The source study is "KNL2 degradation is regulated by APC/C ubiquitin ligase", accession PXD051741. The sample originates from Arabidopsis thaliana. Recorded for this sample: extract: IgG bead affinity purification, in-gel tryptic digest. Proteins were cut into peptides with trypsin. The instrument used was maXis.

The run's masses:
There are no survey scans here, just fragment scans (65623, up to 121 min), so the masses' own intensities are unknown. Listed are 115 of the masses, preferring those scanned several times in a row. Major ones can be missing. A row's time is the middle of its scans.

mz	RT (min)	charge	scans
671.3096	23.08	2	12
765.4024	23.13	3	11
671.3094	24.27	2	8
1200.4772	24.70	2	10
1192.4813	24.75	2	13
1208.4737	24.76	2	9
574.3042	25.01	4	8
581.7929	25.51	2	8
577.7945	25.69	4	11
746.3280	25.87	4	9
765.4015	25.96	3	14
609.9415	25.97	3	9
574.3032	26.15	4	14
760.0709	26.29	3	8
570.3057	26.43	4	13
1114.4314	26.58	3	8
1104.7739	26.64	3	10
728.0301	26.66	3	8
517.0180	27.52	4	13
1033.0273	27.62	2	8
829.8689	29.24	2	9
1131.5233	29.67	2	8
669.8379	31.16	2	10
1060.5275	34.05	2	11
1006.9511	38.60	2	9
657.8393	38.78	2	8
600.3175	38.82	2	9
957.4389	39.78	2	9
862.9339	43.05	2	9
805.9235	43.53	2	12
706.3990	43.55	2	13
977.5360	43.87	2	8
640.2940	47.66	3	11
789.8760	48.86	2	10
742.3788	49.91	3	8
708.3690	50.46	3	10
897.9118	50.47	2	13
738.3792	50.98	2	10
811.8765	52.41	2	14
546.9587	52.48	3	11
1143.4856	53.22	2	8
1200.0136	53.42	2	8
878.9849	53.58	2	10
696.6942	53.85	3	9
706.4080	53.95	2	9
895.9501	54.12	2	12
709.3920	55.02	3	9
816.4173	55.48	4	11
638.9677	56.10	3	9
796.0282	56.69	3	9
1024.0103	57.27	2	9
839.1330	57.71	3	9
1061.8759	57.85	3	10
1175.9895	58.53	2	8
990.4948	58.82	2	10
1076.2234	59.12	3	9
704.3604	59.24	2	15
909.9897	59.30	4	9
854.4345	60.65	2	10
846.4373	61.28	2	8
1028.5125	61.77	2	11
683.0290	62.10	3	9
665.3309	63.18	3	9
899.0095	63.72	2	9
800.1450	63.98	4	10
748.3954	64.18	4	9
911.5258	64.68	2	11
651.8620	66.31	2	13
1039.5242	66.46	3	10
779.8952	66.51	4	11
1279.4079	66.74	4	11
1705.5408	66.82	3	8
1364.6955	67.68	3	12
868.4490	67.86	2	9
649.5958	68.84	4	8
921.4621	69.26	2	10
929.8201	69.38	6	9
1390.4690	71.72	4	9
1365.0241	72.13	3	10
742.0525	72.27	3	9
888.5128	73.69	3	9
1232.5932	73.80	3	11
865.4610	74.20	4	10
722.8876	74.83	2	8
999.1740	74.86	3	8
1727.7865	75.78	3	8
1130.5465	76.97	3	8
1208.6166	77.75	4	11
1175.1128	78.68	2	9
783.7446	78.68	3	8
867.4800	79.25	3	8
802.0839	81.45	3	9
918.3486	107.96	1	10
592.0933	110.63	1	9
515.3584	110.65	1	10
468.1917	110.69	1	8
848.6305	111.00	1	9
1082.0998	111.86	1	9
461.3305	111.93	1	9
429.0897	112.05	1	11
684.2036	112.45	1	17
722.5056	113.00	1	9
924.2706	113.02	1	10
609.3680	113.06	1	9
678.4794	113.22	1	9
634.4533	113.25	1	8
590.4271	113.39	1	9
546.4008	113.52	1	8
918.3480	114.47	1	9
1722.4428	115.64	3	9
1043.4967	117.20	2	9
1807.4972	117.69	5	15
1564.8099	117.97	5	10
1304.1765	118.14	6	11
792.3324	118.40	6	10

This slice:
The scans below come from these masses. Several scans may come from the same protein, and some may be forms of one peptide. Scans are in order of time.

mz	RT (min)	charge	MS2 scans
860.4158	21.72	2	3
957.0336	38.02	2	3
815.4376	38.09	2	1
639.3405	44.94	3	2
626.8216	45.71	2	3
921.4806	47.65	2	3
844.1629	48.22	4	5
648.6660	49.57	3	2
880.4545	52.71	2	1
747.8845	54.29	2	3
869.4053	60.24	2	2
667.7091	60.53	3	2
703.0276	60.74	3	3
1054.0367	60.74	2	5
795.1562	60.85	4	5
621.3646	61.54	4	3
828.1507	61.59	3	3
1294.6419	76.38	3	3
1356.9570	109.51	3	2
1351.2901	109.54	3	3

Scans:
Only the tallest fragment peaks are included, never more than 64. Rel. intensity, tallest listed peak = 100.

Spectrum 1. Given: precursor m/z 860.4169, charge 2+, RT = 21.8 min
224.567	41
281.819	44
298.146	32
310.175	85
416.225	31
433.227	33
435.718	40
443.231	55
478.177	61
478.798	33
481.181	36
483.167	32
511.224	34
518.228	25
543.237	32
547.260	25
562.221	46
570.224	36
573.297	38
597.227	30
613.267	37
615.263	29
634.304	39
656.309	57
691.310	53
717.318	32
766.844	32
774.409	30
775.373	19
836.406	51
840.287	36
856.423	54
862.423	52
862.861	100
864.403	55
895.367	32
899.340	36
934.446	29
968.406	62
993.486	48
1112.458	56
ID: NKAEFHHSIMSQYK
Estimated probability: 90%
Fragment ions: 310.175 y2, 656.309 y5, 856.423 y7, 993.486 y8, 443.231 b4, 864.403 b7

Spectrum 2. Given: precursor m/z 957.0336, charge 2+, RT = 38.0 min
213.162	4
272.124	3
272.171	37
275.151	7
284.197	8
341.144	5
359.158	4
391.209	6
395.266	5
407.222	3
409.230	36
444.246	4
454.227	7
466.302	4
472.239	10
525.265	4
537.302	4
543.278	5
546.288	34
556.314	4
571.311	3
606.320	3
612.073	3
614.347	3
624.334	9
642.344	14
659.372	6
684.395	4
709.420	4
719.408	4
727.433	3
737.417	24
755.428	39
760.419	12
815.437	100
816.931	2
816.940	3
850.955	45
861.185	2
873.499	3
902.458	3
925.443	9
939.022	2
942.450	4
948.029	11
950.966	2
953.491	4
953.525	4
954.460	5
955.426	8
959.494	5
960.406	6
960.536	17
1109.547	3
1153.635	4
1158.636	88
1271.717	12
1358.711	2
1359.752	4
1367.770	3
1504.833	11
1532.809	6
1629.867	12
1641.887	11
ID: VIAPSSSLPTSLTIHHPR
Estimated probability: 99%
Fragment ions: 272.171 y2, 409.230 y3, 546.288 y4, 659.372 y5, 760.419 y6, 873.499 y7, 960.536 y8, 1158.636 y10, 1271.717 y11, 1532.809 y14, 1629.867 y15, 815.437 y15++, 850.955 y16++, 213.162 b2, 284.197 b3, 642.344 b7, 755.428 b8, 953.525 b10, 1153.635 b12, 1367.770 b14, 1504.833 b15, 1641.887 b16, 571.311 y10-NH3++, 537.302 b6-H2O, 624.334 b7-H2O, 737.417 b8-H2O, 614.347 a7, 727.433 a8, 948.029 parent-H2O++, 272.124 PSS internal, 359.158 PSSS internal, 472.239 PSSSL internal

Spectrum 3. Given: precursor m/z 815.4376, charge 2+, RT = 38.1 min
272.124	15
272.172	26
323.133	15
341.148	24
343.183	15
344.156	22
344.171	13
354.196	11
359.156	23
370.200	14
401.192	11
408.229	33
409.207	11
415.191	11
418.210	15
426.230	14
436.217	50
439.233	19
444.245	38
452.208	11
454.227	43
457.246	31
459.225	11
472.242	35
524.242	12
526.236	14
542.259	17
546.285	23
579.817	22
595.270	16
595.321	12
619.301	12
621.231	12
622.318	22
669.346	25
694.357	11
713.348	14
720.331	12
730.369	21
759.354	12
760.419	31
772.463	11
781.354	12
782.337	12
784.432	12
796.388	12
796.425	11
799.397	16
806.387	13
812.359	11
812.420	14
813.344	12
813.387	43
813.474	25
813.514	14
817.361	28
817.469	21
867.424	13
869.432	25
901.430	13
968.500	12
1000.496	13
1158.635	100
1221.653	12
Against scan 2, the neutral mass is about 283.19 Da lighter. The peaks in common include that scan's y2, y4, y6 and y10. Shifted by that mass: scan 2's b7 to 359.156 (b4 here), b8 to 472.242 (b5 here), b15 to 1221.653 (b12 here).
ID: PSSSLPTSLTIHHPR
Estimated probability: 99%
Fragment ions: 272.172 y2, 546.285 y4, 760.419 y6, 1158.635 y10, 579.817 y10++, 272.124 b3, 359.156 b4, 472.242 b5, 1221.653 b12, 341.148 b4-H2O, 454.227 b5-H2O, 444.245 a5

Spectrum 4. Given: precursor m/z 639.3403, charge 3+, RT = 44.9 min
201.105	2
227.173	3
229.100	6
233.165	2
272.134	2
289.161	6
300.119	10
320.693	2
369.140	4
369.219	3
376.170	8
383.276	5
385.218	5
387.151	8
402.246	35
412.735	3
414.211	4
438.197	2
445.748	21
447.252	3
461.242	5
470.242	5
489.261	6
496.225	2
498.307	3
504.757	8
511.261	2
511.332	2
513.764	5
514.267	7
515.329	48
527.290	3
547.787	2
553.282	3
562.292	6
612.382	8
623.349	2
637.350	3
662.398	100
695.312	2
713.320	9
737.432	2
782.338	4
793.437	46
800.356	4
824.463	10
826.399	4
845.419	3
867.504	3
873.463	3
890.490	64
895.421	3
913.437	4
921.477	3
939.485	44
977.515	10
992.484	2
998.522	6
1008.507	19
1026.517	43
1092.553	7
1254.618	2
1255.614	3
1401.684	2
ID: IIRQEPSDSPMFIINR
Estimated probability: 99%
Fragment ions: 289.161 y2, 402.246 y3, 515.329 y4, 662.398 y5, 793.437 y6, 890.490 y7, 445.748 y7++, 977.515 y8, 489.261 y8++, 1092.553 y9, 845.419 y14++, 227.173 b2, 383.276 b3, 511.332 b4, 320.693 b5++, 737.432 b6, 369.219 b6++, 824.463 b7, 412.735 b7++, 939.485 b8, 470.242 b8++, 1026.517 b9, 513.764 b9++, 562.292 b10++, 1254.618 b11, 1401.684 b12, 272.134 y2-NH3, 385.218 y3-NH3, 498.307 y4-NH3, 873.463 y7-NH3, 623.349 b5-NH3, 921.477 b8-H2O, 461.242 b8-H2O++, 1008.507 b9-H2O, 504.757 b9-H2O++, 553.282 b10-H2O++, 998.522 a9, 201.105 PM-CO internal, 229.100 PM internal, 300.119 PSD internal, 376.170 PMF internal, 387.151 PSDS internal, 414.211 RQE internal, 511.261 RQEP internal, 527.290 IRQE internal, 1255.614 b11 isotope

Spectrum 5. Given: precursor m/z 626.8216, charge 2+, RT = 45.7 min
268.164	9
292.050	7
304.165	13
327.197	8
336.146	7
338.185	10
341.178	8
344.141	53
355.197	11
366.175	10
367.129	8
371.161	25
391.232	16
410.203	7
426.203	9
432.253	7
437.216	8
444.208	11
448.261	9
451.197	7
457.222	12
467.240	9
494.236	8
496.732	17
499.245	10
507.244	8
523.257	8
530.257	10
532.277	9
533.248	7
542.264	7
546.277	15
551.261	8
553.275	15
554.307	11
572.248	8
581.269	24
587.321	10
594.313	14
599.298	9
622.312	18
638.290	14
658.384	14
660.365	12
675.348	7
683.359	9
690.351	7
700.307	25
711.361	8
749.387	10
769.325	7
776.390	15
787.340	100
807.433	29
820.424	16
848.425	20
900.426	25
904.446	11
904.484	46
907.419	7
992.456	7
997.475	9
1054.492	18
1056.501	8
ID: VVGPISGADLHGM
Estimated probability: 99%
Fragment ions: 344.141 y3, 457.222 y4, 572.248 y5, 700.307 y7, 787.340 y8, 900.426 y9, 997.475 y10, 499.245 y10++, 1054.492 y11, 769.325 y8-H2O, 268.164 GPI internal, 355.197 GPIS internal, 366.175 DLH internal, 437.216 ADLH internal

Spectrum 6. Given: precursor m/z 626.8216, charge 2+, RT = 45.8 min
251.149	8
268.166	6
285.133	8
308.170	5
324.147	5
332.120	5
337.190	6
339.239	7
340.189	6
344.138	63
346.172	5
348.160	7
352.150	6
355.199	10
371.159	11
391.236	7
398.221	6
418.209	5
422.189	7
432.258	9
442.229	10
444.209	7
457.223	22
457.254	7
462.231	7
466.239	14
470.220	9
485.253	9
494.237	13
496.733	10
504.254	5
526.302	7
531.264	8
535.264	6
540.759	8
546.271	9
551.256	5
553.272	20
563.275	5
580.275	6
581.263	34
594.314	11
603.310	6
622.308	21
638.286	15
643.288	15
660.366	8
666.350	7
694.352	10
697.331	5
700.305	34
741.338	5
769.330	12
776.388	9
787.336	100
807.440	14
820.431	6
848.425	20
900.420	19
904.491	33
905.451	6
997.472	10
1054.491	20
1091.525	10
Same precursor as scan 5 and at about the same time. Shared peaks include that scan's y3, y4, y7, y8, y9, y10 and y11.
ID: VVGPISGADLHGM
Estimated probability: 99%
Fragment ions: 344.138 y3, 457.223 y4, 643.288 y6, 700.305 y7, 787.336 y8, 900.420 y9, 997.472 y10, 1054.491 y11, 769.330 y8-H2O, 268.166 GPI internal, 308.170 LHG internal, 355.199 GPIS internal

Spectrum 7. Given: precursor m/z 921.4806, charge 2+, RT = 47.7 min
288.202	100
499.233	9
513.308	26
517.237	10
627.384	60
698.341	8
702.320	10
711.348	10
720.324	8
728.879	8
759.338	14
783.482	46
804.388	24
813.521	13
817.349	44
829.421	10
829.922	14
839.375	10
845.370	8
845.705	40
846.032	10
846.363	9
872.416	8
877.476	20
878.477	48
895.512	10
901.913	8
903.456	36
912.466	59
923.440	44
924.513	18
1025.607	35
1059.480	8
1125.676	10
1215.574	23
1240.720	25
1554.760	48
ID: ALNSMGQDLERPLELR
Estimated probability: 99%
Fragment ions: 288.202 y2, 627.384 y5, 783.482 y6, 1025.607 y8, 513.308 y8++, 728.879 y12++, 829.421 y14++, 517.237 b5, 702.320 b7, 817.349 b8, 1059.480 b10, 1215.574 b11, 1554.760 b14, 499.233 b5-H2O, 912.466 parent-H2O++, 829.922 y14++ isotope

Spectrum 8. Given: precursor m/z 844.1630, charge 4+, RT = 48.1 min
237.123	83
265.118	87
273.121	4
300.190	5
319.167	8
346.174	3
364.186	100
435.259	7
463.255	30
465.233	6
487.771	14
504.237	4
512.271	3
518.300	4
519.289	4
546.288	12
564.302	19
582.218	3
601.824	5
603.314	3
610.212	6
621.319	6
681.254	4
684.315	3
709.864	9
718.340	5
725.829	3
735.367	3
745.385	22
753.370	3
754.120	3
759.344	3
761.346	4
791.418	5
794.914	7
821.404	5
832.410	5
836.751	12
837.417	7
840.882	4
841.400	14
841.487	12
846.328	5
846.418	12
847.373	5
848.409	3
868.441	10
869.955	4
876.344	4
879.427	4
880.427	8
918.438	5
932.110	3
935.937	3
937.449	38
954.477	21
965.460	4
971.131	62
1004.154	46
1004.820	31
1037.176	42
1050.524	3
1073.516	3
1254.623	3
ID: TYVVTGNMGSNDKVGDFVATDLDTGRPSTTVR
Estimated probability: 90%
Fragment ions: 487.771 y9++, 601.824 y11++, 709.864 y13++, 745.385 y14++, 794.914 y15++, 954.477 y18++, 1254.623 y24++, 836.751 y24+++, 880.427 y25+++, 918.438 y26+++, 937.449 y27+++, 971.131 y28+++, 1004.154 y29+++, 753.370 y29++++, 1037.176 y30+++, 265.118 b2, 364.186 b3, 463.255 b4, 564.302 b5, 621.319 b6, 735.367 b7, 684.315 b13++, 346.174 b3-H2O, 546.288 b5-H2O, 603.314 b6-H2O, 718.340 b7-NH3, 237.123 a2, 435.259 a4, 273.121 TGN internal, 300.190 VVT internal

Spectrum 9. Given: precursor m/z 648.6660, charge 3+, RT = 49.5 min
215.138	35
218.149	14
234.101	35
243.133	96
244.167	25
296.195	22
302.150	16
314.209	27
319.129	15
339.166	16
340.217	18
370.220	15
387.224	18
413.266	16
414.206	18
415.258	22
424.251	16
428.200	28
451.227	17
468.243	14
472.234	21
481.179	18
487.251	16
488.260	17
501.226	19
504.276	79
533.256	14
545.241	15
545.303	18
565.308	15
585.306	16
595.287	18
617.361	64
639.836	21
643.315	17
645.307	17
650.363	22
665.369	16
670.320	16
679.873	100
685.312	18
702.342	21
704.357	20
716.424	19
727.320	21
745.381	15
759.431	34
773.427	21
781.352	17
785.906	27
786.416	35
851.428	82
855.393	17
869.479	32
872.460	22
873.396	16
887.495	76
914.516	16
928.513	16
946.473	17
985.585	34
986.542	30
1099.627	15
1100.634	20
ID: LEMPDLRDGSNVIVTER
Estimated probability: 90%
Fragment ions: 504.276 y4, 617.361 y5, 716.424 y6, 679.873 y12++, 785.906 y14++, 851.428 y15++, 243.133 b2, 487.251 y4-NH3, 215.138 a2

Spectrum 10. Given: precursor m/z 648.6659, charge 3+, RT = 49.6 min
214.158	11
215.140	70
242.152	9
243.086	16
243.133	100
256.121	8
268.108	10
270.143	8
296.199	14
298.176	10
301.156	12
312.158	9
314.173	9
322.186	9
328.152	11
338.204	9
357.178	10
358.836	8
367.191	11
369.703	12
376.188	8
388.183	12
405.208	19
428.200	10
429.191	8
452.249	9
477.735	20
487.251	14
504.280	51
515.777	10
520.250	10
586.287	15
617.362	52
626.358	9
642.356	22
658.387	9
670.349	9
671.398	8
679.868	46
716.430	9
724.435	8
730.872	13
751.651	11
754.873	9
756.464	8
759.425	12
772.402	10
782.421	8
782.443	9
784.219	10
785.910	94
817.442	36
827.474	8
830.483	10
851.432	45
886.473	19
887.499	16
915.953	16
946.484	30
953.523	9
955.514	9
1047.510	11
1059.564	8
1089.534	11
The same precursor as scan 9 and at about the same time. Shared peaks include scan 9's b2, y4, y5, y6, y12++, y14++ and y15++.
ID: LEMPDLRDGSNVIVTER
Estimated probability: 99%
Fragment ions: 405.208 y3, 504.280 y4, 617.362 y5, 716.430 y6, 679.868 y12++, 785.910 y14++, 851.432 y15++, 915.953 y16++, 243.133 b2, 388.183 y3-NH3, 487.251 y4-NH3, 215.140 a2

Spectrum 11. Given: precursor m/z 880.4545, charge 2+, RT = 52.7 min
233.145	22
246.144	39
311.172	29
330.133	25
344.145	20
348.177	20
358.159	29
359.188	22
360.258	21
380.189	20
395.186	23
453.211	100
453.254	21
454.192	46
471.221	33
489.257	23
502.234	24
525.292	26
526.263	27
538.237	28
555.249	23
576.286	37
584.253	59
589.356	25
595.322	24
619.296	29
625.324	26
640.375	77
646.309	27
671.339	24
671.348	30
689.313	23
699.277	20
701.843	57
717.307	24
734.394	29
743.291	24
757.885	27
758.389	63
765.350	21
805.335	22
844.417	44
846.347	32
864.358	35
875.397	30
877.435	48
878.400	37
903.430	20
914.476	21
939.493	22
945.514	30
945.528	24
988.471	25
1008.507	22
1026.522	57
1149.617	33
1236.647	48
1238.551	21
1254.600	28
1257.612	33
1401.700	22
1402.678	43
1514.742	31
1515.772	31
Relative to scan 4, this peptide measures about 156.10 Da lighter. The peaks in common include scan 4's b8, b9, b11 and b12. Shifted by that mass: scan 4's y3 to 246.144 (y2 here), y7 to 734.394 (y6 here).
ID: IIRQEPSDSPMFIIN
Estimated probability: 75%
Alternatives: another sequence or form 25%
Fragment ions: 246.144 y2, 734.394 y6, 640.375 b5, 939.493 b8, 1026.522 b9, 1254.600 b11, 1401.700 b12, 1514.742 b13, 757.885 b13++, 1008.507 b9-H2O, 619.296 b11-NH3++

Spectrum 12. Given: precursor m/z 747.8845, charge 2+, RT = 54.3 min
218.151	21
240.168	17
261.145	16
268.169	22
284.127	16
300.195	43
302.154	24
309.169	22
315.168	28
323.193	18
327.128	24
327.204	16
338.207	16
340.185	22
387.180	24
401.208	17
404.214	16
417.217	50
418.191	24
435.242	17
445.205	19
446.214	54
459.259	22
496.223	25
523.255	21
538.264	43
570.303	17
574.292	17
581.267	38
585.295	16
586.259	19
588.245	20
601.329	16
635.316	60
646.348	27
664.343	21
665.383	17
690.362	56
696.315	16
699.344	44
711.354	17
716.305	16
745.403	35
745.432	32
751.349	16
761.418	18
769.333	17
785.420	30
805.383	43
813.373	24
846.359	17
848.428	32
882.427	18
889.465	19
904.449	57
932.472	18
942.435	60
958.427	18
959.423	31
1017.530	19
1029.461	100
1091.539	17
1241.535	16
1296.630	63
Compared with scan 5, the neutral mass is about 242.13 Da heavier. Shifted by that mass: scan 5's y3 to 586.259 (y5 here), y4 to 699.344 (y6 here), y7 to 942.435 (y9 here), y8 to 1029.461 (y10 here), y11 to 1296.630 (y13 here).
ID: VVGPISGADLHGMLE
Estimated probability: 85%
Alternatives: another sequence or form 15%
Fragment ions: 261.145 y2, 586.259 y5, 699.344 y6, 942.435 y9, 1029.461 y10, 1296.630 y13

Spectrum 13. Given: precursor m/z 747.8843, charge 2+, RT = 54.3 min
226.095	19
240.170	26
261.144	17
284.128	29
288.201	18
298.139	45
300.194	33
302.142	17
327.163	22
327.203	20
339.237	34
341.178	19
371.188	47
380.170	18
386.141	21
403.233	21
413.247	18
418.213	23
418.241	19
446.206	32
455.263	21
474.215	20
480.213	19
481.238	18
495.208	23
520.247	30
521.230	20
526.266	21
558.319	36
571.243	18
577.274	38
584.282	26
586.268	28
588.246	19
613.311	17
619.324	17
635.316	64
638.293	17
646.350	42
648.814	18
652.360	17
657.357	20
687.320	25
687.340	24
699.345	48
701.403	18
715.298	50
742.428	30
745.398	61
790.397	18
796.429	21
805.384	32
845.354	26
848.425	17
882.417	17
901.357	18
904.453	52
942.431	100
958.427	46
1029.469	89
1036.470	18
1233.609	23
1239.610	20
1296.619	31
Same precursor as scan 12 and at about the same time. The peaks in common include scan 12's y2, y5, y6, y9, y10 and y13.
ID: VVGPISGADLHGMLE
Estimated probability: 99%
Fragment ions: 261.144 y2, 586.268 y5, 699.345 y6, 942.431 y9, 1029.469 y10, 1239.610 y12, 1296.619 y13, 648.814 y13++, 796.429 b9

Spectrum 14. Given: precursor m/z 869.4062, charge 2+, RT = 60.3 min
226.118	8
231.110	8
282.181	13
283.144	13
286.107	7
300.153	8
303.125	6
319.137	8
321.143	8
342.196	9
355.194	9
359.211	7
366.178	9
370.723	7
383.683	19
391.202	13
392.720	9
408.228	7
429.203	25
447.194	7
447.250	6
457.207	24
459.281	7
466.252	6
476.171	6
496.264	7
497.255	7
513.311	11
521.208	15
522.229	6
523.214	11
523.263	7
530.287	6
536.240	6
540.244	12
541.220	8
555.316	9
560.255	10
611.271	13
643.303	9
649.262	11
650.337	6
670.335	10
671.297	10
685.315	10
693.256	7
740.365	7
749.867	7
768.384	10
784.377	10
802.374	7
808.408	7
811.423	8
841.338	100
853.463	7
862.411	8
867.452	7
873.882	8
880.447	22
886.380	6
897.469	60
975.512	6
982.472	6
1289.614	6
ID: ILDVNDNIPYMEQSS
Estimated probability: 65%
Alternatives: another sequence or form 35%
Fragment ions: 321.143 y3, 841.338 y7, 342.196 b3, 555.316 b5, 670.335 b6, 784.377 b7, 897.469 b8, 303.125 y3-H2O, 880.447 b8-NH3, 521.208 PYME internal, 649.262 PYMEQ internal

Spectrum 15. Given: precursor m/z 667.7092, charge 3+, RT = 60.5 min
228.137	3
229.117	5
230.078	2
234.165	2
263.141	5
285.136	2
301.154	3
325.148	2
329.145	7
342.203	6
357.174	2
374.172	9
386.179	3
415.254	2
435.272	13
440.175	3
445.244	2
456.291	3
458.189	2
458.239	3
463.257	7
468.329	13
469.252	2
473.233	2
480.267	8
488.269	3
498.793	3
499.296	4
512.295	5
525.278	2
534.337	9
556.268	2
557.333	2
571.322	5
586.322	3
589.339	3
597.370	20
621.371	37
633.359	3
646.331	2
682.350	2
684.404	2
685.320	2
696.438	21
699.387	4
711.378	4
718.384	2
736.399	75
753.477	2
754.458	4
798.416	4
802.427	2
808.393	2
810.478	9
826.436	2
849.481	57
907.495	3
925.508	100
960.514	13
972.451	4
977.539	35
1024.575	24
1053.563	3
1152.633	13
ID: none found

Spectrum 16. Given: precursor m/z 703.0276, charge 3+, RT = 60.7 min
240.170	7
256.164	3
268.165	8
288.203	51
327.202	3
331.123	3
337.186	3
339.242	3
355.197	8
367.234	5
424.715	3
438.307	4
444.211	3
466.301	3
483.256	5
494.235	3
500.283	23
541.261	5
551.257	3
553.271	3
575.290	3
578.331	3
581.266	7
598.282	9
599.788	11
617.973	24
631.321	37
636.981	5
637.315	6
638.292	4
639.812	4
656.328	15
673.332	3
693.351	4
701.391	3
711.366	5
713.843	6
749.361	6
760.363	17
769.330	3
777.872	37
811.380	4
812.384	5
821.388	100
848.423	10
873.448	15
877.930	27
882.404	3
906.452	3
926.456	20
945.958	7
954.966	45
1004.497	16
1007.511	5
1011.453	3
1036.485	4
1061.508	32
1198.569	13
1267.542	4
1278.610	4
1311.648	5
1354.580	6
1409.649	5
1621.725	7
Relative to scan 12, this peptide measures about 612.31 Da heavier. Moved by the same mass: scan 12's y2 to 873.448 (y7 here), y5 to 1198.569 (y10 here), y6 to 1311.648 (y11 here).
ID: VVGPISGADLHGMLEMPDLR
Estimated probability: 99%
Fragment ions: 288.203 y2, 500.283 y4, 631.321 y5, 760.363 y6, 873.448 y7, 1004.497 y8, 1061.508 y9, 1198.569 y10, 599.788 y10++, 1311.648 y11, 656.328 y11++, 713.843 y12++, 749.361 y13++, 777.872 y14++, 821.388 y15++, 877.930 y16++, 926.456 y17++, 617.973 y17+++, 954.966 y18++, 636.981 y18+++, 256.164 b3, 466.301 b5, 483.256 y4-NH3, 494.235 y8-NH3++, 1409.649 y12-NH3, 812.384 y15-H2O++, 945.958 y18-H2O++, 438.307 a5, 268.165 GPI internal, 331.123 SGAD internal, 355.197 GPIS internal, 367.234 VGPI internal, 541.261 PISGAD internal, 637.315 y18+++ isotope

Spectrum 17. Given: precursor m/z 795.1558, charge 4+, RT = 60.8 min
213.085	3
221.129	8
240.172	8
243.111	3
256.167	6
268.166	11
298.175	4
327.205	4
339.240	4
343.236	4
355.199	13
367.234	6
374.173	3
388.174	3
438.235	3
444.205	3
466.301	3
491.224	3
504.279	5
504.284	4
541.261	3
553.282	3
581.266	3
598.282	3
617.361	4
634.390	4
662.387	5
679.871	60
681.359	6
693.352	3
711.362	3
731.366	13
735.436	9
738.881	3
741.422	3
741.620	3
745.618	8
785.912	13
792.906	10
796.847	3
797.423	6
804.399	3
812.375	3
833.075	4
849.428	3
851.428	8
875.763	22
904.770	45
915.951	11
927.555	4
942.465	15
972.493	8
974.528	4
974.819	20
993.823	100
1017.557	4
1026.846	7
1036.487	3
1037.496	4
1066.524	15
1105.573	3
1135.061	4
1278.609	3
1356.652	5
Compared with scan 16, the neutral mass is about 1070.53 Da heavier. Recurring here: scan 16's b3 and b5. Moved by the same mass, divided by the ion's charge: scan 16's y10++ to 1135.061 (y20++ here), y15++ to 1356.652 (y25++ here), y17+++ to 974.819 (y27+++ here), y18+++ to 993.823 (y28+++ here).
ID: VVGPISGADLHGMLEMPDLRDGSNVIVTER
Estimated probability: 99%
Fragment ions: 504.279 y4, 617.361 y5, 974.528 y9, 679.871 y12++, 785.912 y14++, 851.428 y15++, 915.951 y16++, 972.493 y17++, 1066.524 y19++, 1135.061 y20++, 833.075 y22+++, 875.763 y24+++, 1356.652 y25++, 904.770 y25+++, 942.465 y26+++, 974.819 y27+++, 731.366 y27++++, 993.823 y28+++, 745.618 y28++++, 1026.846 y29+++, 256.167 b3, 466.301 b5, 738.881 b15++, 804.399 b16++, 213.085 PD internal, 268.166 GPI internal, 298.175 PIS internal, 327.205 NVI internal, 355.199 GPIS internal, 367.234 VGPI internal, 374.173 MLE internal, 541.261 PISGAD internal

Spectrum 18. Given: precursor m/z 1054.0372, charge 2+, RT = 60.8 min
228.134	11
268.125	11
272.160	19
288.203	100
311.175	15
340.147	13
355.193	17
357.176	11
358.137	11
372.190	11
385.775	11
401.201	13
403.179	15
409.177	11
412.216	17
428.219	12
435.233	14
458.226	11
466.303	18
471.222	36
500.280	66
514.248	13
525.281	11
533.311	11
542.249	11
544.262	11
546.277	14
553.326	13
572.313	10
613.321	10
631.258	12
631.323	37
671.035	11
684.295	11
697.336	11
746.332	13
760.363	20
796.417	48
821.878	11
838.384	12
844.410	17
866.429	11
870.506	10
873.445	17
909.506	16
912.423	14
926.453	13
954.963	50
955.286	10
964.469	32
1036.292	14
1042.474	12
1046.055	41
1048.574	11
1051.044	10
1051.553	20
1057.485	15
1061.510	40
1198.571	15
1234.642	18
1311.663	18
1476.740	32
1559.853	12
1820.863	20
Same neutral mass as scan 16, at another charge and at about the same time. The peaks in common include that scan's y5, y6, y7, y9, y10, y11, y17++ and y18++.
ID: VVGPISGADLHGMLEMPDLR
Estimated probability: 99%
Fragment ions: 288.203 y2, 500.280 y4, 631.323 y5, 760.363 y6, 873.445 y7, 1061.510 y9, 1198.571 y10, 1311.663 y11, 926.453 y17++, 954.963 y18++, 466.303 b5, 553.326 b6, 796.417 b9, 909.506 b10, 1234.642 b13, 1476.740 b15, 613.321 y5-H2O, 357.176 GADL internal

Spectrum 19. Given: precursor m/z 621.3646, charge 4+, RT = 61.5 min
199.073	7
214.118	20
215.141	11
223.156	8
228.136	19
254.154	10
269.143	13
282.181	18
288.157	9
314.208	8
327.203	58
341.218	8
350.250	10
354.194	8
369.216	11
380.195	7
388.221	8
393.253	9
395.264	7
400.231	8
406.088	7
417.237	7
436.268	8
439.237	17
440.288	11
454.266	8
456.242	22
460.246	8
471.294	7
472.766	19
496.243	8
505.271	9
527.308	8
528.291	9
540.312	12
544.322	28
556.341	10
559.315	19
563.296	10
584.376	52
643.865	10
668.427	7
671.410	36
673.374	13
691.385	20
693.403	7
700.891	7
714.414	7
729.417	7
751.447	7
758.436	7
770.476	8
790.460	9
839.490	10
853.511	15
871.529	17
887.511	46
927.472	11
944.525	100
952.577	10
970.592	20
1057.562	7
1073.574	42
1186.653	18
ID: LKASAISVTVLNVIEGPVFRPGSK
Estimated probability: 99%
Fragment ions: 388.221 y4, 544.322 y5, 691.385 y6, 790.460 y7, 887.511 y8, 944.525 y9, 472.766 y9++, 1073.574 y10, 1186.653 y11, 471.294 b5, 584.376 b6, 671.410 b7, 770.476 b8, 871.529 b9, 436.268 b9++, 970.592 b10, 673.374 y6-H2O, 528.291 y10-H2O++, 454.266 b5-NH3, 327.203 b7-H2O++, 853.511 b9-H2O, 952.577 b10-H2O, 214.118 NV internal, 228.136 LN internal, 288.157 SVT internal, 314.208 TVL internal, 440.288 LNVI internal, 456.242 NVIE internal

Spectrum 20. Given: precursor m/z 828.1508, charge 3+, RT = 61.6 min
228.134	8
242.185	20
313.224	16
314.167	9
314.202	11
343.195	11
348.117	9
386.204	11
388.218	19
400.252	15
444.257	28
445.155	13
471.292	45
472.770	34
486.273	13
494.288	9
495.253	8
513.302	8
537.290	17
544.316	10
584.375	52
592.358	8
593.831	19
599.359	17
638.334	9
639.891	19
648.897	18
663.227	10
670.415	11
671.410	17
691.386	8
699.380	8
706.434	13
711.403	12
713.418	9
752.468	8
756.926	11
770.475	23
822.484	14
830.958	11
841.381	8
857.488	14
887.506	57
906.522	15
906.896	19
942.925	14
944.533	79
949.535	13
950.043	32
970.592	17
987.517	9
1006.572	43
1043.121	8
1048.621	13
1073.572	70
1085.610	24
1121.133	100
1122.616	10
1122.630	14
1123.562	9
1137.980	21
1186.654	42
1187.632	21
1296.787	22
The same neutral mass as scan 19, at another charge and at about the same time. The peaks in common include that scan's y4, y5, y6, y8, y9, y9++, y10 and y11.
ID: LKASAISVTVLNVIEGPVFRPGSK
Estimated probability: 99%
Fragment ions: 388.218 y4, 544.316 y5, 691.386 y6, 887.506 y8, 444.257 y8++, 944.533 y9, 472.770 y9++, 1073.572 y10, 537.290 y10++, 1186.654 y11, 593.831 y11++, 756.926 y14++, 906.522 y17++, 950.043 y18++, 1006.572 y19++, 1085.610 y21++, 1121.133 y22++, 242.185 b2, 313.224 b3, 400.252 b4, 471.292 b5, 584.375 b6, 671.410 b7, 770.475 b8, 970.592 b10, 599.359 b12++, 1296.787 b13, 648.897 b13++, 752.468 b8-H2O, 639.891 b13-H2O++, 228.134 LN internal, 343.195 ASAI internal

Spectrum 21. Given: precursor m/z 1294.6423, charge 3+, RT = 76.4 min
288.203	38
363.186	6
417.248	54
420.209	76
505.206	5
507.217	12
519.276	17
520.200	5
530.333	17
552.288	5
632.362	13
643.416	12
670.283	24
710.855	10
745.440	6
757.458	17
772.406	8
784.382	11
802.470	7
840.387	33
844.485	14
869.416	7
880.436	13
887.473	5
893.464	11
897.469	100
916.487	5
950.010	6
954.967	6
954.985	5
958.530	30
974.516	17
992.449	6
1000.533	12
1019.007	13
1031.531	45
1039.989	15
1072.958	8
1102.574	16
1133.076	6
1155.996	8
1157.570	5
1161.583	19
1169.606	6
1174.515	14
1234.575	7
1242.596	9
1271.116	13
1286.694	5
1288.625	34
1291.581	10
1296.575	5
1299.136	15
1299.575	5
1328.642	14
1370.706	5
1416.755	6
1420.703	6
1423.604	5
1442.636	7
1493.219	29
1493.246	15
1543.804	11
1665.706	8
ID: ILDVNDNIPYMEQSSYTIEIQENTLNSNLLEIR
Estimated probability: 99%
Fragment ions: 288.203 y2, 417.248 y3, 530.333 y4, 643.416 y5, 757.458 y6, 844.485 y7, 958.530 y8, 1286.694 y11, 1543.804 y13, 772.406 y13++, 893.464 y15++, 950.010 y16++, 1000.533 y17++, 1493.219 y25++, 784.382 b7, 897.469 b8, 1157.570 b10, 1288.625 b11, 880.436 b8-NH3

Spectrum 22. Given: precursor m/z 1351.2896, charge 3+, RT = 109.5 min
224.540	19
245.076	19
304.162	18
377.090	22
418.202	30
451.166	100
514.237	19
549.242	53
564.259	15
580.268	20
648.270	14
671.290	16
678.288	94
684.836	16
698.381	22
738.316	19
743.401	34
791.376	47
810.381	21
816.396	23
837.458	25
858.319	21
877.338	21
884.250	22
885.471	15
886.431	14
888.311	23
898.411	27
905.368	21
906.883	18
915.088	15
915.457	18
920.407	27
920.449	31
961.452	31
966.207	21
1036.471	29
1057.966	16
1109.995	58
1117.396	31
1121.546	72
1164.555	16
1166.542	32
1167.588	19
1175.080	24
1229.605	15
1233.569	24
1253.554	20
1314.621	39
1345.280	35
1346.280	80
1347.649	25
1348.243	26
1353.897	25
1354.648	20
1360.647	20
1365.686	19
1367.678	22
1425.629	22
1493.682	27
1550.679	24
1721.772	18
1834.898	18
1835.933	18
ID: VIDLDEEFSANWMAVIFFISGNEGNWFEIEMNER
Estimated probability: 90%
Fragment ions: 304.162 y2, 418.202 y3, 549.242 y4, 678.288 y5, 791.376 y6, 920.407 y7, 1253.554 y9, 1036.471 y17++, 1109.995 y18++, 1166.542 y19++, 961.452 b8, 1233.569 b11, 1550.679 b13, 1493.682 y25-H2O++, 1345.280 parent-H2O+++

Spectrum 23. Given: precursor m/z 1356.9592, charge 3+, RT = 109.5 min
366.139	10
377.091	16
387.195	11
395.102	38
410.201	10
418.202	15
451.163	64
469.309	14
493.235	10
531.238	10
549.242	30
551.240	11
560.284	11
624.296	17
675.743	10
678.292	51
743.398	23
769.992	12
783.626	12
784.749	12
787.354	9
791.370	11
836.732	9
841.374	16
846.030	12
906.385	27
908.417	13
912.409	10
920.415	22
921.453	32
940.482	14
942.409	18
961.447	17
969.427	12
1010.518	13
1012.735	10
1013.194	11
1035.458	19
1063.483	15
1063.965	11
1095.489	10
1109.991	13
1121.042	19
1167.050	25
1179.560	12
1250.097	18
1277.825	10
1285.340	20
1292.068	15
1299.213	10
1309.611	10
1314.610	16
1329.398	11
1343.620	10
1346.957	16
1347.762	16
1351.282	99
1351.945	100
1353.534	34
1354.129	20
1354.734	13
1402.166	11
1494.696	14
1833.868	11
ID: VIDLDEEFSANWM[Oxidation]AVIFFISGNEGNWFEIEMNER with an M+1 precursor
Estimated probability: 50%
Alternatives: VIDLDEEFSANWMAVIFFISGNEGNW[Oxidation]FEIEMNER with an M+1 precursor 5%; another sequence or form 45%
Fragment ions, assuming the first: 418.202 y3, 549.242 y4, 678.292 y5, 791.370 y6, 920.415 y7, 906.385 y15++, 1109.991 y18++, 961.447 b8, 531.238 y4-H2O

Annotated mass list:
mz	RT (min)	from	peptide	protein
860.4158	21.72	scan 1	NKAEFHHSIMSQYK	DSG1 of Homo sapiens, a contaminant
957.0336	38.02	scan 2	VIAPSSSLPTSLTIHHPR	DSG1 of Homo sapiens, a contaminant
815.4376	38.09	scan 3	PSSSLPTSLTIHHPR	DSG1 of Homo sapiens, a contaminant
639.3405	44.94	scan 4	IIRQEPSDSPMFIINR	DSG1 of Homo sapiens, a contaminant
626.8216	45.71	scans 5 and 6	VVGPISGADLHGM	DSG1 of Homo sapiens, a contaminant
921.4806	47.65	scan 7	ALNSMGQDLERPLELR	DSG1 of Homo sapiens, a contaminant
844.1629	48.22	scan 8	TYVVTGNMGSNDKVGDFVATDLDTGRPSTTVR	DSG1 of Homo sapiens, a contaminant
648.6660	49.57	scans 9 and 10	LEMPDLRDGSNVIVTER	DSG1 of Homo sapiens, a contaminant
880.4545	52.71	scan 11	IIRQEPSDSPMFIIN (uncertain)	DSG1 of Homo sapiens, a contaminant, if the peptide is right
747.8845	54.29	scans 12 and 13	VVGPISGADLHGMLE	DSG1 of Homo sapiens, a contaminant
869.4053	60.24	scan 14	ILDVNDNIPYMEQSS (uncertain)	DSG1 of Homo sapiens, a contaminant, if the peptide is right
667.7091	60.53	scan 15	unknown	-
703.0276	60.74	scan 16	VVGPISGADLHGMLEMPDLR	DSG1 of Homo sapiens, a contaminant
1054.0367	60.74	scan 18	VVGPISGADLHGMLEMPDLR	DSG1 of Homo sapiens, a contaminant
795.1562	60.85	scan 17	VVGPISGADLHGMLEMPDLRDGSNVIVTER	DSG1 of Homo sapiens, a contaminant
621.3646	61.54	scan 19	LKASAISVTVLNVIEGPVFRPGSK	DSG1 of Homo sapiens, a contaminant
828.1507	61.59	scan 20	LKASAISVTVLNVIEGPVFRPGSK	DSG1 of Homo sapiens, a contaminant
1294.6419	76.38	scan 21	ILDVNDNIPYMEQSSYTIEIQENTLNSNLLEIR	DSG1 of Homo sapiens, a contaminant
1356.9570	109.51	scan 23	VIDLDEEFSANWM[Oxidation]AVIFFISGNEGNWFEIEMNER with an M+1 precursor (uncertain)	DSG1 of Homo sapiens, a contaminant, if the peptide is right
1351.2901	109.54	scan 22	VIDLDEEFSANWMAVIFFISGNEGNWFEIEMNER	DSG1 of Homo sapiens, a contaminant

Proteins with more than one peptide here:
- Scans 1, 2, 3, 4, 5, 6, 7, 8, 9, 10, 12, 13, 16, 17, 18, 19, 20, 21 and 22: 14 peptides of Desmoglein-1 (DSG1, Q02413, Homo sapiens), a common contaminant. These scans cover residues 129-144, 198-213, 259-325, 353-422 and 868-915 of its 1049 residues. Scans 11, 14 and 23 may belong here too.